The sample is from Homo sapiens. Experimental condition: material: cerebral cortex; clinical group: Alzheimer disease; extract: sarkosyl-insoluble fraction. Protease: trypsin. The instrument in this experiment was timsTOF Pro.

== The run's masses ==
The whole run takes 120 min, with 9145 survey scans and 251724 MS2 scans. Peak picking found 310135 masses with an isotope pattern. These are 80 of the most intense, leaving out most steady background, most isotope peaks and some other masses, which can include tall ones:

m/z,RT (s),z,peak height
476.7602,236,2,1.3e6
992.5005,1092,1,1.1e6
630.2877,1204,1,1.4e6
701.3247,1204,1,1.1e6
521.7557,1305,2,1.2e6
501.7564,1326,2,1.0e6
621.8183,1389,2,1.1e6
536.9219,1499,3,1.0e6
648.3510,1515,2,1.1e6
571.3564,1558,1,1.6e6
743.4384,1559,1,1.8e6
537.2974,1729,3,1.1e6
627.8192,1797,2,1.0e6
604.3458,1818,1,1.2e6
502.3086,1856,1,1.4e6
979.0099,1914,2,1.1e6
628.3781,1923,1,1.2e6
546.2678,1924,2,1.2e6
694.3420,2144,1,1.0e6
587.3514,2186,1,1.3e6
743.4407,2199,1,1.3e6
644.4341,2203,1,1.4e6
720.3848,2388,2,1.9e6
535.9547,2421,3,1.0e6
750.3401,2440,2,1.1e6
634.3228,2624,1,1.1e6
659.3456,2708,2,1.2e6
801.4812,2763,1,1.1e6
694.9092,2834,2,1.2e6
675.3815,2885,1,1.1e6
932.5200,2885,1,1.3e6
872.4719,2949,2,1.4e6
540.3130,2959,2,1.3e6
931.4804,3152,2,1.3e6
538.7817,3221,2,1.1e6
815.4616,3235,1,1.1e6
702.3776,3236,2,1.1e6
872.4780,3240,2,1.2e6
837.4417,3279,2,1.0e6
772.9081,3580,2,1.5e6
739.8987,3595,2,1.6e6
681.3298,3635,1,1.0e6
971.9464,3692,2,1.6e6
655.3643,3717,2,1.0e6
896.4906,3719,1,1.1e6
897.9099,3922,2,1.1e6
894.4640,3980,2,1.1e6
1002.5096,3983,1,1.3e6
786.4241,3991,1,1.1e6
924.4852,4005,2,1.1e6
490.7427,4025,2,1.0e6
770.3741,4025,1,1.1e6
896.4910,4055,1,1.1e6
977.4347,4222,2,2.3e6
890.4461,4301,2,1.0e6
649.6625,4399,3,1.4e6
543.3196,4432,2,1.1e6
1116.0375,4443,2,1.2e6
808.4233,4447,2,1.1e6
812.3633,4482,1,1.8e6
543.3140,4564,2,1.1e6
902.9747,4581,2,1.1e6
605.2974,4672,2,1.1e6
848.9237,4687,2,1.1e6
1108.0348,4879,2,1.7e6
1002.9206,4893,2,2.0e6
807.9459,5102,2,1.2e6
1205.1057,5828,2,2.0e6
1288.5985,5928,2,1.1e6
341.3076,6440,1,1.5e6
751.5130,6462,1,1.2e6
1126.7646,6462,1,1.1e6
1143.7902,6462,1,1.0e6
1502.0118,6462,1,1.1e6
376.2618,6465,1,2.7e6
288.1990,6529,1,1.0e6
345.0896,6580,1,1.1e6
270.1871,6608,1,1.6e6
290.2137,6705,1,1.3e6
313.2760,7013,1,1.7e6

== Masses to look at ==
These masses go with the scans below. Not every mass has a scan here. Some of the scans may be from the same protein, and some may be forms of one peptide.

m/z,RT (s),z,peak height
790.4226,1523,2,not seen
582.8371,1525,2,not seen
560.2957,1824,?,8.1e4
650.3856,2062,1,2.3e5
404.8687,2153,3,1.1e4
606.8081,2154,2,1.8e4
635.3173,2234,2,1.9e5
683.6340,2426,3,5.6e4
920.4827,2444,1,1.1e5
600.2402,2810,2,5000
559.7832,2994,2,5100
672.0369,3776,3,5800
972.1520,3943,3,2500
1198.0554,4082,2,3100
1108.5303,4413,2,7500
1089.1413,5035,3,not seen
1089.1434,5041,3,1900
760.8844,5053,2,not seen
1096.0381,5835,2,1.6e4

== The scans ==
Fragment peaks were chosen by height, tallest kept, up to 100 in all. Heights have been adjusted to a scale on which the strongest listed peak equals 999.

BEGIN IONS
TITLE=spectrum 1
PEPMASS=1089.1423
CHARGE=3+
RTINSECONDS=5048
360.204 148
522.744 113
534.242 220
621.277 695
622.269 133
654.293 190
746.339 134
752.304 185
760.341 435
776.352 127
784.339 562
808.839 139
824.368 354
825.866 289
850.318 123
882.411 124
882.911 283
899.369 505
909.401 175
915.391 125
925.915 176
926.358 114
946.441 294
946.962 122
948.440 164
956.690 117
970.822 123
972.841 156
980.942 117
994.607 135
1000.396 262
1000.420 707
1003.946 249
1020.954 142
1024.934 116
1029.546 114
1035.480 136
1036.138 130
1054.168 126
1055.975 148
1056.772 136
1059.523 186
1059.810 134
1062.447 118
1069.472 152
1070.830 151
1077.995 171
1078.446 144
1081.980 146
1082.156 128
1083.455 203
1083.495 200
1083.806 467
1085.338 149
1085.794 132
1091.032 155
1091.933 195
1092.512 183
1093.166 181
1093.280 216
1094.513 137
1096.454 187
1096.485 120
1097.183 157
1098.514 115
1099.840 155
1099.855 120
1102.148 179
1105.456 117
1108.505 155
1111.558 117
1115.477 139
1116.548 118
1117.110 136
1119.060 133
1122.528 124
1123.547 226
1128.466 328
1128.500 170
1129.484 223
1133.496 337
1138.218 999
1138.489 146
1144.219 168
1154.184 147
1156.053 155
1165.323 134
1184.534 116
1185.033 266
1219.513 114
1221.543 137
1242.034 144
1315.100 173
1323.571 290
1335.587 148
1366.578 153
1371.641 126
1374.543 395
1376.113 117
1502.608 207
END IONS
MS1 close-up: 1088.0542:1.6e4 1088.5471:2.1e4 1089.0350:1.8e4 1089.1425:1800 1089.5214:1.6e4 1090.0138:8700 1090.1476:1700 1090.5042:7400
Rank 1: VSQGHN[Deamidated]GDLYFSNVMLQDMQTDYSC[Propionamide]NAR
Estimated confidence: fairly high
Source protein: Neurofascin (NFASC, O94856)
Matched peaks: 360.204 y3; 534.242 y4; 621.277 y5; 760.341 b14++; 784.339 y6; 825.866 b15++; 882.411 b16++; 899.369 y7; 909.401 b9; 946.441 b17++; 1000.420 y8; 1003.946 b18++; 1069.472 b19++; 1083.455 precursor-NH3+++; 1128.466 y9; 1133.496 b20++; 1366.578 b24++; 1374.543 y11; 1502.608 y12

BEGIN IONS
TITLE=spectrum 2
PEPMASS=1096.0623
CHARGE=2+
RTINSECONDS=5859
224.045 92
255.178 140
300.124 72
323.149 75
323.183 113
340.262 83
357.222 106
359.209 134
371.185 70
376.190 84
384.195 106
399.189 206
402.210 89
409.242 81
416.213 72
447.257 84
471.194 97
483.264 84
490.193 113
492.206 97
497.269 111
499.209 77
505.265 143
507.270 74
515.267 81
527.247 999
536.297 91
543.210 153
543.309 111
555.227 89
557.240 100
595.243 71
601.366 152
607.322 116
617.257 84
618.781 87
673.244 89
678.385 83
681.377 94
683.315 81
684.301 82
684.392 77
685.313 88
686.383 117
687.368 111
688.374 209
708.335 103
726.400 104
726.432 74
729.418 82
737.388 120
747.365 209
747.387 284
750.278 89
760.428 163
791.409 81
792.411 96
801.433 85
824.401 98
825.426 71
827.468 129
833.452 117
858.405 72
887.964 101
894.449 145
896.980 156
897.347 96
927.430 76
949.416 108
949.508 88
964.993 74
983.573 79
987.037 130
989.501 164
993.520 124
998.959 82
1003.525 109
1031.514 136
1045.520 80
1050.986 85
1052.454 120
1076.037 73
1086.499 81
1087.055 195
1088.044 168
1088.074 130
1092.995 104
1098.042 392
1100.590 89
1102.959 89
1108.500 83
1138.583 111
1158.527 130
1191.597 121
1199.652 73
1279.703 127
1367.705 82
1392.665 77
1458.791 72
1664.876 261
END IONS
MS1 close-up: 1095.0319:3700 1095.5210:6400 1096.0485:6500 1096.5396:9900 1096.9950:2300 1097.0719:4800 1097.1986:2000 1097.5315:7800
Rank 1: SPDVQPISASAAYILSEIC[Propionamide]R
Estimated confidence: fairly high
Source protein: Ras GTPase-activating protein 2 (RASA2, Q15283)
Matched peaks: 300.124 b3; 399.189 b4; 527.247 b5; 737.388 b7; 791.409 y6; 887.964 y16-H2O++; 896.980 y16++; 1087.055 precursor-H2O++; 1138.583 y9; 1367.705 y12; 1664.876 y15

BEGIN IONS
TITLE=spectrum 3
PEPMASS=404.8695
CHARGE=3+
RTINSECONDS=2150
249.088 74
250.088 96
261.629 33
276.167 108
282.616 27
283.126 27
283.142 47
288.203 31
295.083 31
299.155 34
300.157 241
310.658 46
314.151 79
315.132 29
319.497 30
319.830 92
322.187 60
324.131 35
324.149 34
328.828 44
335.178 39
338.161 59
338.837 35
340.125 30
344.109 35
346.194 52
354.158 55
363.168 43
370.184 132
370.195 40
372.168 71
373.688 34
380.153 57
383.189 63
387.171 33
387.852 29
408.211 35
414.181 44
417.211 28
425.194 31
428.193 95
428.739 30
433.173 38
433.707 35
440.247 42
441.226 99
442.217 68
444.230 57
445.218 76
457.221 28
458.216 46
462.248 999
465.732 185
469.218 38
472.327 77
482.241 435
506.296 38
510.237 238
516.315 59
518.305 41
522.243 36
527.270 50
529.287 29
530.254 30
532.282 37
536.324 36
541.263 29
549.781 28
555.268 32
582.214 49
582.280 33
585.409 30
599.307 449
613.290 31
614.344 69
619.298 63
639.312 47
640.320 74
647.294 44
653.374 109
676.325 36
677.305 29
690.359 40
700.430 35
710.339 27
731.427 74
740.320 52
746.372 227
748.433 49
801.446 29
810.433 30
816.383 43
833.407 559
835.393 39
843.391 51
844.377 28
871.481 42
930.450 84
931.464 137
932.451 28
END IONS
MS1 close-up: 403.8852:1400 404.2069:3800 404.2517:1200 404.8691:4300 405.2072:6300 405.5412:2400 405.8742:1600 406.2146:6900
Rank 1: NPAPSFHWTR
Estimated confidence: high
Source protein: Neurofascin (NFASC, O94856)
Matched peaks: 276.167 y2; 283.142 b3; 300.157 y4++; 324.149 internal HW; 354.158 internal SFH-H2O; 363.168 b4-NH3; 372.168 internal SFH; 373.688 y5++; 417.211 y6++; 425.194 internal HWT; 444.230 y3-H2O; 445.218 y3-NH3; 457.221 y7-NH3++; 462.248 y3; 465.732 y7++; 469.218 b8++; 541.263 y9-NH3++; 549.781 y9++; 582.280 y4-NH3; 599.307 y4; 746.372 y5; 816.383 y6-NH3; 833.407 y6; 930.450 y7

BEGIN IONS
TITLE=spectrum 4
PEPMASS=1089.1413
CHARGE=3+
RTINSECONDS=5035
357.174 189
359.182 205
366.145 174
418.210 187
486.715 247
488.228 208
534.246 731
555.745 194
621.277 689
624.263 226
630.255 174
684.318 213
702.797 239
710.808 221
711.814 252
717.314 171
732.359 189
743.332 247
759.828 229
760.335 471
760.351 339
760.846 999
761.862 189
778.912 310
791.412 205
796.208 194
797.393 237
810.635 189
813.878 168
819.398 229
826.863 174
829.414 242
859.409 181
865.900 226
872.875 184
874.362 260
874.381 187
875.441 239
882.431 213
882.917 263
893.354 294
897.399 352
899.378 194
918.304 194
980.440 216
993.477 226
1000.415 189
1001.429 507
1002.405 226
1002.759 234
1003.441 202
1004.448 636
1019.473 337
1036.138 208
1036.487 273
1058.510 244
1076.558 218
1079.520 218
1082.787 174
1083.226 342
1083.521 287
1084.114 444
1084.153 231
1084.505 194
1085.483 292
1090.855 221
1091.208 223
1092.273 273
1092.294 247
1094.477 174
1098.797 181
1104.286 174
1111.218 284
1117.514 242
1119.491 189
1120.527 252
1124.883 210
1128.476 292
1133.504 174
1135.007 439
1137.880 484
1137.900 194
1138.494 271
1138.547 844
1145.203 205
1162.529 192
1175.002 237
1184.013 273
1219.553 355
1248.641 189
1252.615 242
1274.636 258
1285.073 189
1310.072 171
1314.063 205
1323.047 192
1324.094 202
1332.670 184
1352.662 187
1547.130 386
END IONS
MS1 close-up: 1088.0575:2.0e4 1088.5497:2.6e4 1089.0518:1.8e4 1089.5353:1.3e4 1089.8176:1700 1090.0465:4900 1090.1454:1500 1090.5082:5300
Same precursor as scan 1 and at about the same time. The peaks in common include that scan's b14++, b20++, y4, y5, y7, y8 and y9.
Rank 1: VSQGHN[Deamidated]GDLYFSNVMLQDMQTDYSC[Propionamide]NAR
Estimated confidence: low
Source protein: Neurofascin (NFASC, O94856), if the peptide is right
Matched peaks: 534.246 y4; 555.745 y9-H2O++; 621.277 y5; 624.263 b6; 630.255 y10++; 710.808 b13++; 760.351 b14++; 899.378 y7; 980.440 y16++; 1000.415 y8; 1128.476 y9; 1133.504 b20++; 1175.002 b21-H2O++; 1184.013 b21++; 1219.553 b11; 1314.063 b23-H2O++; 1323.047 b23++

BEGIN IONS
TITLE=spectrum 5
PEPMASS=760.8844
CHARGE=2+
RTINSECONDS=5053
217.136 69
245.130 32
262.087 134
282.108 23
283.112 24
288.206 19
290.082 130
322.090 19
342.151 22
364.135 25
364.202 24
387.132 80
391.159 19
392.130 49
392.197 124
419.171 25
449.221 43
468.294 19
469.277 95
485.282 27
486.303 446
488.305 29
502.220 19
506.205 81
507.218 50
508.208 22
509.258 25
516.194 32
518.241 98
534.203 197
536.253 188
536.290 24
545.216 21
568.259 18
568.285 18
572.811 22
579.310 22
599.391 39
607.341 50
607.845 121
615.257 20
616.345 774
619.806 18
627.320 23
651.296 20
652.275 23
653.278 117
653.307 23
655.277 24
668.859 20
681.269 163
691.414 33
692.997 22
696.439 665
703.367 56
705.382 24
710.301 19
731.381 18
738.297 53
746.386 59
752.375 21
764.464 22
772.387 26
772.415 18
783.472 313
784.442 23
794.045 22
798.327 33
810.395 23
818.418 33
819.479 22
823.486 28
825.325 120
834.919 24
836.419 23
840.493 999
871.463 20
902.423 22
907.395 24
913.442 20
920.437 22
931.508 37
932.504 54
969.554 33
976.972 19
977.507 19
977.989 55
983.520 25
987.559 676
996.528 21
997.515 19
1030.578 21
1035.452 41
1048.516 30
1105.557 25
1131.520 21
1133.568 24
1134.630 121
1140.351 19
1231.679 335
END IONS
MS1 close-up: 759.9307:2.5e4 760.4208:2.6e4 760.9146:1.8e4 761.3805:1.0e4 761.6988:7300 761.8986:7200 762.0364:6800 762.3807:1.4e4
Rank 1: DC[Propionamide]PFFGSPIPTLR
Estimated confidence: high
Source protein: Neurofascin (NFASC, O94856)
Matched peaks: 245.130 internal PF; 262.087 a2; 288.206 y2; 290.082 b2; 387.132 b3; 392.197 internal PFF; 419.171 internal C[Propionamide]PF; 449.221 internal PFFG; 468.294 y4-H2O; 469.277 y4-NH3; 485.282 y9-H2O++; 486.303 y4; 506.205 a4; 516.194 b4-H2O; 534.203 b4; 536.253 internal PFFGS; 599.391 y5; 607.341 y11-H2O++; 616.345 y11++; 653.278 a5; 681.269 b5; 696.439 y6; 703.367 y12++; 710.301 a6; 738.297 b6; 752.375 precursor-NH3++; 783.472 y7; 825.325 b7; 840.493 y8; 969.554 y9-H2O; 987.559 y9; 1035.452 b9; 1134.630 y10; 1231.679 y11

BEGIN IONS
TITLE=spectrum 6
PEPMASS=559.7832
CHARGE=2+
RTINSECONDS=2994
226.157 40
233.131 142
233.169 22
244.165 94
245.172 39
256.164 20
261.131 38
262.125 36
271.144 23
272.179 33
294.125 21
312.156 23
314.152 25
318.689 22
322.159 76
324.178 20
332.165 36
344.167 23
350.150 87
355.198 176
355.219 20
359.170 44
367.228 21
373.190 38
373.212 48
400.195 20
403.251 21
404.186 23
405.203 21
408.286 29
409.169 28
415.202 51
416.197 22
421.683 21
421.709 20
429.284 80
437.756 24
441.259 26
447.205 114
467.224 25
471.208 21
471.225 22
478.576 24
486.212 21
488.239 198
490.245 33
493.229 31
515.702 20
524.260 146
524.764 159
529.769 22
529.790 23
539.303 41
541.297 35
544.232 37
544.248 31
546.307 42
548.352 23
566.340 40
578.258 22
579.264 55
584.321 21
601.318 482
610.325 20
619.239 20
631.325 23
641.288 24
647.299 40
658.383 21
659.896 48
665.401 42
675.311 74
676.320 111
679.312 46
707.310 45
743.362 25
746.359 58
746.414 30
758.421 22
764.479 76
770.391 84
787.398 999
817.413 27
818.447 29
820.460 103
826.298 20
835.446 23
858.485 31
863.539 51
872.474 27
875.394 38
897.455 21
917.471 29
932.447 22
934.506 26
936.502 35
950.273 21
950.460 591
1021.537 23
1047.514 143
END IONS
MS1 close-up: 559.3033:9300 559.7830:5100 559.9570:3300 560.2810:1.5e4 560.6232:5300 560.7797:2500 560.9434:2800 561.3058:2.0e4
Rank 1: APYWLDEPK
Estimated confidence: high
Source protein: Neurofascin (NFASC, O94856)
Matched peaks: 226.157 y2-H2O; 244.165 y2; 314.152 b3-H2O; 332.165 b3; 350.150 internal YW; 355.198 y3-H2O; 373.212 y3; 447.205 internal PYW; 467.224 y7-NH3++; 471.208 y4-NH3; 488.239 y4; 524.260 y8++; 524.764 y8++ M+1; 578.258 internal YWLD; 601.318 y5; 631.325 b5; 675.311 internal PYWLD; 746.359 b6; 787.398 y6; 875.394 b7; 932.447 y7-H2O; 950.460 y7; 1047.514 y8

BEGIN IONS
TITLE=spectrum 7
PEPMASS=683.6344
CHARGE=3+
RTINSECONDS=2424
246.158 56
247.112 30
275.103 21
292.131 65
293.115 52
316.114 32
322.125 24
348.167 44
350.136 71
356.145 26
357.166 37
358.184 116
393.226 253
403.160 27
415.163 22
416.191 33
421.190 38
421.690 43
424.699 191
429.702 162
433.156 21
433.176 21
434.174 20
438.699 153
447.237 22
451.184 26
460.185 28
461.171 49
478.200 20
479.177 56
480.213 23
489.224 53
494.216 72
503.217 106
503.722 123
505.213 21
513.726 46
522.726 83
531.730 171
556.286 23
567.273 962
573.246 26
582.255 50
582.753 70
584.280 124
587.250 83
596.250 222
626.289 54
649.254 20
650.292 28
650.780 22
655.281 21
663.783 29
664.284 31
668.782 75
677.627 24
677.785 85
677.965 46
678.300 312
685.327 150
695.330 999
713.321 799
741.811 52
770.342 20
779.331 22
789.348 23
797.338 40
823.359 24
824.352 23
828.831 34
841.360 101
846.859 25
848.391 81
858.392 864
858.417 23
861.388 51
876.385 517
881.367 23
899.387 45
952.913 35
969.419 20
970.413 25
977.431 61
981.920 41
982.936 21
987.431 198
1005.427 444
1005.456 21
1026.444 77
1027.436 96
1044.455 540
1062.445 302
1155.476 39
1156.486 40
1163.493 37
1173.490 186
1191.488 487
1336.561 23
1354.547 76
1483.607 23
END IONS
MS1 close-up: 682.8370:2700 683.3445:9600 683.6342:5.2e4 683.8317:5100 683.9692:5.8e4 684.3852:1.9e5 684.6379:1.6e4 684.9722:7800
Rank 1: SGGRPEEYEGEYQC[Propionamide]FAR
Estimated confidence: high
Source protein: Neurofascin (NFASC, O94856)
Matched peaks: 246.158 y2; 275.103 internal EY-H2O; 292.131 internal YQ; 293.115 internal EY; 316.114 internal EGE; 348.167 y5++; 350.136 internal YEG; 356.145 internal PEE; 357.166 b7++; 358.184 b4; 393.226 y3; 421.190 y6-NH3++; 429.702 y6++; 438.699 b8++; 479.177 internal EYEG; 494.216 y7++; 503.217 b9++; 503.722 b9++ M+1; 513.726 y8-H2O++; 522.726 y8++; 531.730 b10++; 556.286 a6; 567.273 y4; 584.280 b6; 587.250 y9++; 596.250 b11++; 668.782 y10++; 677.627 precursor-H2O+++; 677.785 b12++; 677.965 precursor-NH3+++; 678.300 y5-NH3; 685.327 a7; 695.330 y5; 713.321 b7; 741.811 b13++; 828.831 b14++; 841.360 y6-NH3; 848.391 a8; 858.392 y6; 876.385 b8; 952.913 y15++; 969.419 y7-H2O; 970.413 y7-NH3; 977.431 a9; 987.431 y7; 1005.427 b9; 1026.444 y8-H2O; 1027.436 y8-NH3; 1044.455 y8; 1062.445 b10; 1155.476 y9-H2O; 1156.486 y9-NH3; 1163.493 a11; 1173.490 y9; 1191.488 b11; 1336.561 y10; 1354.547 b12

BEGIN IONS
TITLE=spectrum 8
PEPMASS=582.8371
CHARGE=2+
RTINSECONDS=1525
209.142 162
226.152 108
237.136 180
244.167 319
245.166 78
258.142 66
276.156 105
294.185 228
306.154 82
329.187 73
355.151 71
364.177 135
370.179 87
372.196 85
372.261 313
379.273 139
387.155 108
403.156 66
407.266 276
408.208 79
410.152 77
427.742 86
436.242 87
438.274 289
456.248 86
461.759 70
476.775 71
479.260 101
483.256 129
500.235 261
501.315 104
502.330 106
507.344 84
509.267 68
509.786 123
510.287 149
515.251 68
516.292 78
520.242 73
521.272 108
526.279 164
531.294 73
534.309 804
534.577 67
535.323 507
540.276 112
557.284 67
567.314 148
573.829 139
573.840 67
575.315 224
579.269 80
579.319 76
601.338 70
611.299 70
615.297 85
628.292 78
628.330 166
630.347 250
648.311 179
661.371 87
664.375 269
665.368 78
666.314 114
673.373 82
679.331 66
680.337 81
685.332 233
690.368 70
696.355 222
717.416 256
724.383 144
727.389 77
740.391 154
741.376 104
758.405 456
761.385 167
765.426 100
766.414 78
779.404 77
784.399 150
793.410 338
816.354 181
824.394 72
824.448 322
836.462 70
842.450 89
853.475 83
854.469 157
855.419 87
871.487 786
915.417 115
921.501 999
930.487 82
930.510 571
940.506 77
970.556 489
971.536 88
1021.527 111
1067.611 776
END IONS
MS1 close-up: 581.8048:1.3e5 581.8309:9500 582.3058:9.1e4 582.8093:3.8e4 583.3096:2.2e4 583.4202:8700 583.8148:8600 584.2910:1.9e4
Rank 1: PPVIQEEKPK
Estimated confidence: high
Source protein: Protein disulfide-isomerase A3 (PDIA3, P30101)
Matched peaks: 244.167 y2; 294.185 b3; 372.261 y3; 379.273 a4; 407.266 b4; 427.742 y7-NH3++; 436.242 y7++; 438.274 internal PVIQ; 476.775 y8-H2O++; 500.235 internal IQEE; 509.786 b9++; 510.287 b9++ M+1; 534.309 y9++; 535.323 b5; 567.314 internal PVIQE; 573.829 precursor-H2O++; 630.347 y5; 664.375 b6; 696.355 internal PVIQEE; 740.391 y6-H2O; 741.376 y6-NH3; 758.405 y6; 793.410 b7; 853.475 y7-H2O; 854.469 y7-NH3; 871.487 y7; 921.501 b8; 970.556 y8; 1067.611 y9

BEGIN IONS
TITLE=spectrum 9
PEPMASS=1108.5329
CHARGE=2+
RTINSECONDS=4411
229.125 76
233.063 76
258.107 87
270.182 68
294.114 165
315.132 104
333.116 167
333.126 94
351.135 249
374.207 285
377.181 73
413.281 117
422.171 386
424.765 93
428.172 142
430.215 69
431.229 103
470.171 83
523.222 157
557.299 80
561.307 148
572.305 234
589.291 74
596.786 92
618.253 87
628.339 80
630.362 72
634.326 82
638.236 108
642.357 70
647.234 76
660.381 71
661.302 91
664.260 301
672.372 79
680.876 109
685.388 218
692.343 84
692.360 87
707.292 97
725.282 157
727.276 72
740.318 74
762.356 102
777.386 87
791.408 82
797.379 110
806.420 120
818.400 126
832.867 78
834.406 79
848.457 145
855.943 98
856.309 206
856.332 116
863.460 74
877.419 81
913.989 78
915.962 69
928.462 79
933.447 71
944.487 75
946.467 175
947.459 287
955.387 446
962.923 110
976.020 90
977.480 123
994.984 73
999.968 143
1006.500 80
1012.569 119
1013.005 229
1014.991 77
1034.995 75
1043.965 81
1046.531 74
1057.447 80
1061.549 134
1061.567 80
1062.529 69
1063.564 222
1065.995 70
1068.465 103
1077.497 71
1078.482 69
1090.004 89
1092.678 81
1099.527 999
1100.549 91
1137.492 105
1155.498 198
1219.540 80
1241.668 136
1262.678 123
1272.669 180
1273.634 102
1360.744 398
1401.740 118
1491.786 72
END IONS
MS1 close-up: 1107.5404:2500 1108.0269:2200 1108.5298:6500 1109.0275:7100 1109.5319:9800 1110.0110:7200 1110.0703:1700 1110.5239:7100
Rank 1: STGKPTLYNVSLVMSDTAGTC[Propionamide]
Estimated confidence: high
Source protein: Immunoglobulin mu heavy chain (P0DOX6)
Matched peaks: 294.114 y2; 333.126 y3-H2O; 351.135 y3; 374.207 b4; 377.181 internal YNV; 422.171 y4; 431.229 internal SLVM; 523.222 y5; 572.305 b6; 638.236 y6; 672.372 b13-NH3++; 680.876 b13++; 685.388 b7; 725.282 y7; 848.457 b8; 856.309 y8; 944.487 b9-H2O; 955.387 y9; 977.480 y18-NH3++; 1061.567 b10; 1068.465 y10; 1099.527 precursor-H2O++; 1137.492 y11-H2O; 1155.498 y11; 1360.744 b13; 1491.786 b14

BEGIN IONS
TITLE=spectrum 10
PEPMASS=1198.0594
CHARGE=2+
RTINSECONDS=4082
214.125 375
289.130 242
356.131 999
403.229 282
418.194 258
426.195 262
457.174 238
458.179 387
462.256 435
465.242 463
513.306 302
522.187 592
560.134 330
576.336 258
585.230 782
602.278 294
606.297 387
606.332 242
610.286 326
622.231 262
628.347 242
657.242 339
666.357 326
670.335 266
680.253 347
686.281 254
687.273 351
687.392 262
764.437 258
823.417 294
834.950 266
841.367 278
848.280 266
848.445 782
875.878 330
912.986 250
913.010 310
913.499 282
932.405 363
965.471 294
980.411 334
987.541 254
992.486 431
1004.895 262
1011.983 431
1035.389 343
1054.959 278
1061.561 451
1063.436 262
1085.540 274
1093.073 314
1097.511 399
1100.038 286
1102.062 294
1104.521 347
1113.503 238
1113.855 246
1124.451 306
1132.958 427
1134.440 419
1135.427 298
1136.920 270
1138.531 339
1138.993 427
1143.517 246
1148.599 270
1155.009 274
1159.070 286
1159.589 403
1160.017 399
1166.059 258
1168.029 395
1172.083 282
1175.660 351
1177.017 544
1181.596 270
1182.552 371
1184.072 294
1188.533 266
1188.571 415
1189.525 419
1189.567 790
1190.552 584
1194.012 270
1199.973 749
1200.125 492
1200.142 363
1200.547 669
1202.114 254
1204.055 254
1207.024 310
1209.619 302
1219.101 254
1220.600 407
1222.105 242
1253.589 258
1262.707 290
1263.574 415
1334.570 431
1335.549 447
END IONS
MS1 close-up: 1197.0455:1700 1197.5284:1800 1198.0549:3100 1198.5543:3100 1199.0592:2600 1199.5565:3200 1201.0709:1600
Relative to scan 9, this peptide measures about 179.05 Da heavier. Recurring here: that scan's b8 and b10. Moved by the same mass: that scan's y9 to 1134.440 (y10 here), y11 to 1334.570 (y12 here).
Rank 1: STGKPTLYNVSLVM[Oxidation]SDTAGTC[Propionamide]Y
Estimated confidence: fairly high
Source protein: Immunoglobulin mu heavy chain (P0DOX6)
Matched peaks: 356.131 y2; 457.174 y3; 585.230 y5; 686.281 y6; 848.445 b8; 1011.983 b20-NH3++; 1035.389 y9; 1061.561 b10; 1134.440 y10; 1148.599 b11; 1166.059 precursor-CH4SO++; 1189.567 precursor-NH3++; 1334.570 y12

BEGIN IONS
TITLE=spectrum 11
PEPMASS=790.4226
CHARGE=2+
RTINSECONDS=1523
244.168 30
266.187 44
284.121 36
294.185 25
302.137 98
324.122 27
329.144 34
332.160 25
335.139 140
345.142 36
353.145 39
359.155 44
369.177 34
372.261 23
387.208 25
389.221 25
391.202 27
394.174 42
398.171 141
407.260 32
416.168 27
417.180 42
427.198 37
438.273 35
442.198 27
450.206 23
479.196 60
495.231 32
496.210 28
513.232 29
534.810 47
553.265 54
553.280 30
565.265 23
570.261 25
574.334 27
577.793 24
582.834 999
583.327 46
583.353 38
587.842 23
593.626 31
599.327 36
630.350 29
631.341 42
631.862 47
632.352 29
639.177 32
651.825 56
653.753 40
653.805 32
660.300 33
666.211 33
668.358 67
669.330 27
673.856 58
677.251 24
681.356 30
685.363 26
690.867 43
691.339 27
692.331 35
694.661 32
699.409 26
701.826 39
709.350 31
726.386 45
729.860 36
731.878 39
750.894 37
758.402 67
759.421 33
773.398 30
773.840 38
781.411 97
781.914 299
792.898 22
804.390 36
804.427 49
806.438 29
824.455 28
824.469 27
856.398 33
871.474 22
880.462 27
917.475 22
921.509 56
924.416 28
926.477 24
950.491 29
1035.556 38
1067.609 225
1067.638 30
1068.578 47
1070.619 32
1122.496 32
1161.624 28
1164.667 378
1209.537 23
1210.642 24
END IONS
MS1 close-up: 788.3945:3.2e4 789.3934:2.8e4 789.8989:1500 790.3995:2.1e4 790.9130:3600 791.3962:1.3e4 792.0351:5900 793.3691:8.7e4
Relative to scan 8, the neutral mass is about 415.17 Da heavier. Shared peaks include scan 8's y2, y3, y5, y6, y7 and y9. Shifted by that mass: scan 8's b3 to 709.350 (b7 here), b5 to 950.491 (b9 here).
Rank 1: EATNPPVIQEEKPK
Estimated confidence: high
Source protein: Protein disulfide-isomerase A3 (PDIA3, P30101)
Matched peaks: 244.168 y2; 284.121 b3-H2O; 302.137 b3; 372.261 y3; 398.171 b4-H2O; 438.273 internal PVIQ; 496.210 b5-NH3; 513.232 b5; 582.834 y10++; 630.350 y5; 631.341 y11-NH3++; 681.356 a7; 691.339 b7-H2O; 692.331 b7-NH3; 709.350 b7; 758.402 y6; 781.411 precursor-H2O++; 781.914 precursor-NH3++; 804.427 b8-H2O; 871.474 y7; 950.491 b9; 1067.609 y9; 1164.667 y10

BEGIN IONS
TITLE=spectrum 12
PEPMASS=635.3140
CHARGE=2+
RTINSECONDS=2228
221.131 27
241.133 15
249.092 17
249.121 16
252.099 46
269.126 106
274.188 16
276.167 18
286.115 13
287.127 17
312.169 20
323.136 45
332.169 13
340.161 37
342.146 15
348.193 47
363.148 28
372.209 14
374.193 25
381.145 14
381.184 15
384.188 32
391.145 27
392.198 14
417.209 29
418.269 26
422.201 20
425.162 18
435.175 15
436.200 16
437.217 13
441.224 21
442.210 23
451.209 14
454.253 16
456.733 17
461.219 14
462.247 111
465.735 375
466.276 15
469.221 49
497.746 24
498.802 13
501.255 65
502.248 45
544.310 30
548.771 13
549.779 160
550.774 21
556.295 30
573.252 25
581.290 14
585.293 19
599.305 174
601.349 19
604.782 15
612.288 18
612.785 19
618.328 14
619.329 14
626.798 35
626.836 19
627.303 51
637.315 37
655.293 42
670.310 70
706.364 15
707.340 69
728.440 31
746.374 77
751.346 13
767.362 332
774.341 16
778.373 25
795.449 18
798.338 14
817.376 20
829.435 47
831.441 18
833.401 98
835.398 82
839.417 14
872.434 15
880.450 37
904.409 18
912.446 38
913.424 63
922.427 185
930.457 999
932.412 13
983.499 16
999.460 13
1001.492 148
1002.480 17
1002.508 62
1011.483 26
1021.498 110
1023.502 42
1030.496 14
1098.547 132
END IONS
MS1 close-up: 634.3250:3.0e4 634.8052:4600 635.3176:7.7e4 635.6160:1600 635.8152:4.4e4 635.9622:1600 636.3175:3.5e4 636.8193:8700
Relative to scan 3, the neutral mass is about 57.03 Da heavier. Recurring here: that scan's y3, y4, y5, y6, y6++, y7, y7++ and y9++. Moved by the same mass: that scan's b3 to 340.161 (b4 here).
Rank 1: GNPAPSFHWTR
Estimated confidence: high
Source protein: Neurofascin (NFASC, O94856)
Matched peaks: 241.133 a3; 252.099 b3-NH3; 269.126 b3; 276.167 y2; 312.169 a4; 323.136 b4-NH3; 340.161 b4; 417.209 y6++; 437.217 b5; 456.733 y7-H2O++; 462.247 y3; 465.735 y7++; 469.221 internal PSFH; 501.255 y8++; 549.779 y9++; 581.290 y4-H2O; 599.305 y4; 626.798 precursor-NH3++; 627.303 precursor-NH3++ M+1; 746.374 y5; 833.401 y6; 912.446 y7-H2O; 913.424 y7-NH3; 930.457 y7; 983.499 y8-H2O; 1001.492 y8; 1098.547 y9
Probable second peptide in the scan: TFVSGAC[Propionamide]DASIK, charge 2, m/z 635.32; its peaks: 348.193 b3; 418.269 y4; 707.340 y6; 778.373 y7; 835.398 y8; 922.427 y9; 1021.498 y10

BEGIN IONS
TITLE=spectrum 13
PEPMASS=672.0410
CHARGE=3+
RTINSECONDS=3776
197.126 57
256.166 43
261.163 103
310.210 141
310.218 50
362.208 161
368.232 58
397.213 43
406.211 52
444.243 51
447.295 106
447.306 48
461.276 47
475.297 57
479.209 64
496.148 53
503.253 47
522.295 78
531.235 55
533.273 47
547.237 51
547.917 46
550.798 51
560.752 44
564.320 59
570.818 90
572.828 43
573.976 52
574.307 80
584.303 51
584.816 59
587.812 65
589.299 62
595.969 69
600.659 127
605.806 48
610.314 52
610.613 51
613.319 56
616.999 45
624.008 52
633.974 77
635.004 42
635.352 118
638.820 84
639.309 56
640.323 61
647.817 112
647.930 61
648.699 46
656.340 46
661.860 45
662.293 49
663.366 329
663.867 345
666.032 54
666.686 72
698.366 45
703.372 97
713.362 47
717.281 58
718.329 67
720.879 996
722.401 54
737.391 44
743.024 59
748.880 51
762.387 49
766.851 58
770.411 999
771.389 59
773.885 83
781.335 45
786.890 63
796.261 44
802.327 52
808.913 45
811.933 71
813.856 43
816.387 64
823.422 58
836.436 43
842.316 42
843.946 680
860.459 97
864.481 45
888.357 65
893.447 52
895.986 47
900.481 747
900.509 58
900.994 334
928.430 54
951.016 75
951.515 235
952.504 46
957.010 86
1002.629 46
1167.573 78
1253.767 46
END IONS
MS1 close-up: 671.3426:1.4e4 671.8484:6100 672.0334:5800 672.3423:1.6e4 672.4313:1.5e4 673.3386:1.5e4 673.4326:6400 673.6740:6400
Rank 1: LTLFVN[Deamidated]GQPRPLESSQVK
Estimated confidence: fairly high
Source protein: Protein TFG (TFG, Q92734)
Matched peaks: 197.126 b2-H2O; 261.163 internal LF; 310.210 b3-H2O; 362.208 internal TLF; 444.243 y8++; 447.295 a4; 461.276 y4; 475.297 b4; 522.295 y9++; 564.320 b10++; 570.818 y10++; 600.659 y16+++; 663.366 y12++; 663.867 y12++ M+1; 666.032 precursor-H2O+++; 720.879 y13++; 770.411 y14++; 811.933 b15-H2O++; 843.946 y15++; 900.481 y16++; 951.016 y17++

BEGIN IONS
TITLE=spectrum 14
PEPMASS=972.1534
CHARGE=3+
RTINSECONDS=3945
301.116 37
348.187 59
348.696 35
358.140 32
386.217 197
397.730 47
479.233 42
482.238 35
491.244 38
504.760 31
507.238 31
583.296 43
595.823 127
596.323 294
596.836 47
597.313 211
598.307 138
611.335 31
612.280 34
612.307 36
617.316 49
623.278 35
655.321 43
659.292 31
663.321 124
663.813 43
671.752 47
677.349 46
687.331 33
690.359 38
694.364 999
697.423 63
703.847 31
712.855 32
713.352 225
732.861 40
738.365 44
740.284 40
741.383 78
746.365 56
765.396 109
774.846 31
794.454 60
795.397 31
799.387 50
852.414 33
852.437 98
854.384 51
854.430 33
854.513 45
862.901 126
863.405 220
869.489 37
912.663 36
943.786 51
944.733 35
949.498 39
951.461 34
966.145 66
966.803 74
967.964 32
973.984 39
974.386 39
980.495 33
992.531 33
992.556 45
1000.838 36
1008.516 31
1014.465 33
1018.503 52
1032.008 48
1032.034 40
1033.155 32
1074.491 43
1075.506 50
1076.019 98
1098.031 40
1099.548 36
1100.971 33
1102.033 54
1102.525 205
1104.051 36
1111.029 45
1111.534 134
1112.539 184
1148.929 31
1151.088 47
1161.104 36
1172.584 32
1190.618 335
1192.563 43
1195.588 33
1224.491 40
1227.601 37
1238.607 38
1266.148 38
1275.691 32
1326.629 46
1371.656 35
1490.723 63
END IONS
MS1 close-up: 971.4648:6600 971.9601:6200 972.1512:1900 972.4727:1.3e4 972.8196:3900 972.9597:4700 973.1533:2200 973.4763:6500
Rank 1: AN[Deamidated]GNPKPTVQWMVNGEPLQSAPPNPNR
Estimated confidence: medium
Not ruled out: ANGN[Deamidated]PKPTVQWMVNGEPLQSAPPNPNR [very low]
Source protein: Neurofascin (NFASC, O94856)
Matched peaks (first sequence): 301.116 internal NGE; 358.140 b4; 386.217 y3; 482.238 y9-NH3++; 504.760 b10++; 595.823 y11++; 597.313 y5; 663.321 b12++; 677.349 y6-NH3; 694.364 y6; 703.847 b13-H2O++; 712.855 b13++; 765.396 y7; 795.397 y15++; 852.414 y16-NH3++; 852.437 y8; 854.384 b16-NH3++; 862.901 b16++; 863.405 b16++ M+1; 966.145 precursor-H2O+++; 967.964 b18++; 980.495 y9; 1008.516 b10; 1032.008 b19++; 1075.506 b20++; 1102.033 b21-H2O++; 1102.525 b21-NH3++; 1111.029 b21++; 1190.618 y11; 1490.723 y14

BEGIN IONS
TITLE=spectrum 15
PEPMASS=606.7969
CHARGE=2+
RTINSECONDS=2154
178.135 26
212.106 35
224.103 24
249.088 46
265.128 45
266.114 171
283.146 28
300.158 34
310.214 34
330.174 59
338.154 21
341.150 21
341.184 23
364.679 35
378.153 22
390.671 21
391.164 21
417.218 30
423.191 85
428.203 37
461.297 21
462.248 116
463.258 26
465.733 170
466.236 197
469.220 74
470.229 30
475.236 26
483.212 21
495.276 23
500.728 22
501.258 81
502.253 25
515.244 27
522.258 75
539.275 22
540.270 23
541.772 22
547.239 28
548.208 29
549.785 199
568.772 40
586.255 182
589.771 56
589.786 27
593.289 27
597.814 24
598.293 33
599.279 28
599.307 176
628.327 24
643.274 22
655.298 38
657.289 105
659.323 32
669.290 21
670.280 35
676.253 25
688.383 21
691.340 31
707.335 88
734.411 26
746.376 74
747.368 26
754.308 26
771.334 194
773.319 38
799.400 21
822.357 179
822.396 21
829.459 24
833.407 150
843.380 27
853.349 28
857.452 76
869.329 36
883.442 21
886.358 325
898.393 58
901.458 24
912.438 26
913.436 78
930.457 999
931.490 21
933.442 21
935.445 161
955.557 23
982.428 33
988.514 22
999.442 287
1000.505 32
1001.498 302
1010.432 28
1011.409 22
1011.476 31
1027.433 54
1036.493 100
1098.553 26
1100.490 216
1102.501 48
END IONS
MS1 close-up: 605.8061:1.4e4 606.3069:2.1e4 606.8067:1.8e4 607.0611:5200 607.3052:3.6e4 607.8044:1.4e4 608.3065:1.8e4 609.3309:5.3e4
Same neutral mass as scan 3, at another charge and at about the same time. Recurring here: that scan's b8++, y3, y4, y5, y6, y7, y7++ and y9++.
Rank 1: NPAPSFHWTR
Estimated confidence: high
Source protein: Neurofascin (NFASC, O94856)
Matched peaks: 212.106 b2; 265.128 b3-H2O; 266.114 b3-NH3; 462.248 y3; 465.733 y7++; 466.236 y7++ M+1; 469.220 b8++; 501.258 y8++; 549.785 y9++; 598.293 precursor-NH3++; 599.307 y4; 655.298 internal PSFHW; 746.376 y5; 833.407 y6; 913.436 y7-NH3; 930.457 y7; 1001.498 y8; 1098.553 y9

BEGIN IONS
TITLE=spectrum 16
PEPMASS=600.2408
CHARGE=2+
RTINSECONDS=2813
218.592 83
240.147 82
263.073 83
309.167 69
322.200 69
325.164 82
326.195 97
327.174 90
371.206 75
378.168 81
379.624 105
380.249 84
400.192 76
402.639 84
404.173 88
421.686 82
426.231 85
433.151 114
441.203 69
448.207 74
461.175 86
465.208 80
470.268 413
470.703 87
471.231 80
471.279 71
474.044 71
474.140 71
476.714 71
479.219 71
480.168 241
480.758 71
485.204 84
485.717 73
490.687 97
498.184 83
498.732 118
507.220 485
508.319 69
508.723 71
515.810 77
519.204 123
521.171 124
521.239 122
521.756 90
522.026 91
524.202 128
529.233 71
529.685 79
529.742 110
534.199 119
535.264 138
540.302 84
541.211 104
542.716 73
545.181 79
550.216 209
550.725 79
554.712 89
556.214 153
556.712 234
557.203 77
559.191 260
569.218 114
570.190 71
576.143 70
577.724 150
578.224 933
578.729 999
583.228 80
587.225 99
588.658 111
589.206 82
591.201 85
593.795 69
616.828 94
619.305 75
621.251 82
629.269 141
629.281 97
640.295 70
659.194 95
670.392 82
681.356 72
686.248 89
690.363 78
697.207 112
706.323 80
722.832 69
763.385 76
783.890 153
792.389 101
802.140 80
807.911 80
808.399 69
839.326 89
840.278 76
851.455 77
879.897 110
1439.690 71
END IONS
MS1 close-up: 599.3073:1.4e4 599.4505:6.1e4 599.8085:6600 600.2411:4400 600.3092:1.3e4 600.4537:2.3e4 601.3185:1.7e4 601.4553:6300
Rank 1: unidentified

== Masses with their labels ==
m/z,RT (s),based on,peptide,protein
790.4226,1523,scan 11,EATNPPVIQEEKPK,PDIA3
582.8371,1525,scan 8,PPVIQEEKPK,PDIA3
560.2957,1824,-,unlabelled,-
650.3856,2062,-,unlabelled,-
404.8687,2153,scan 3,NPAPSFHWTR,NFASC
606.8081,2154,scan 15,NPAPSFHWTR,NFASC
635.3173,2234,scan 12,GNPAPSFHWTR,NFASC
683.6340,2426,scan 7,SGGRPEEYEGEYQC[Propionamide]FAR,NFASC
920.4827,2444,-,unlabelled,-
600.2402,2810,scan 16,unlabelled,-
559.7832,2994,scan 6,APYWLDEPK,NFASC
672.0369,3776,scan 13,LTLFVN[Deamidated]GQPRPLESSQVK,TFG
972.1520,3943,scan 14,AN[Deamidated]GNPKPTVQWMVNGEPLQSAPPNPNR (site uncertain),NFASC
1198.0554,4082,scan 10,STGKPTLYNVSLVM[Oxidation]SDTAGTC[Propionamide]Y,Immunoglobulin mu heavy chain (P0DOX6)
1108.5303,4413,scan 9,STGKPTLYNVSLVMSDTAGTC[Propionamide],Immunoglobulin mu heavy chain (P0DOX6)
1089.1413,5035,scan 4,VSQGHN[Deamidated]GDLYFSNVMLQDMQTDYSC[Propionamide]NAR (uncertain),"NFASC, if the peptide is right"
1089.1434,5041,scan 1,VSQGHN[Deamidated]GDLYFSNVMLQDMQTDYSC[Propionamide]NAR,NFASC
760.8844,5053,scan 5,DC[Propionamide]PFFGSPIPTLR,NFASC
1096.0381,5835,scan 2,SPDVQPISASAAYILSEIC[Propionamide]R,RASA2

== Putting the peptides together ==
- Scans 1, 3, 5, 6, 7, 12, 14 and 15: 7 peptides of Neurofascin (NFASC, O94856). These scans cover residues 67-77, 105-121, 189-216, 336-344, 360-386 and 451-463 of its 1347 residues. Scan 4 may belong here too.
- Scans 8 and 11: 2 peptides of Protein disulfide-isomerase A3 (PDIA3, P30101). These scans cover residues 483-496 of its 505 residues.
- Scans 9 and 10: 2 peptides of Immunoglobulin mu heavy chain (P0DOX6). These scans cover residues 555-576 of its 576 residues.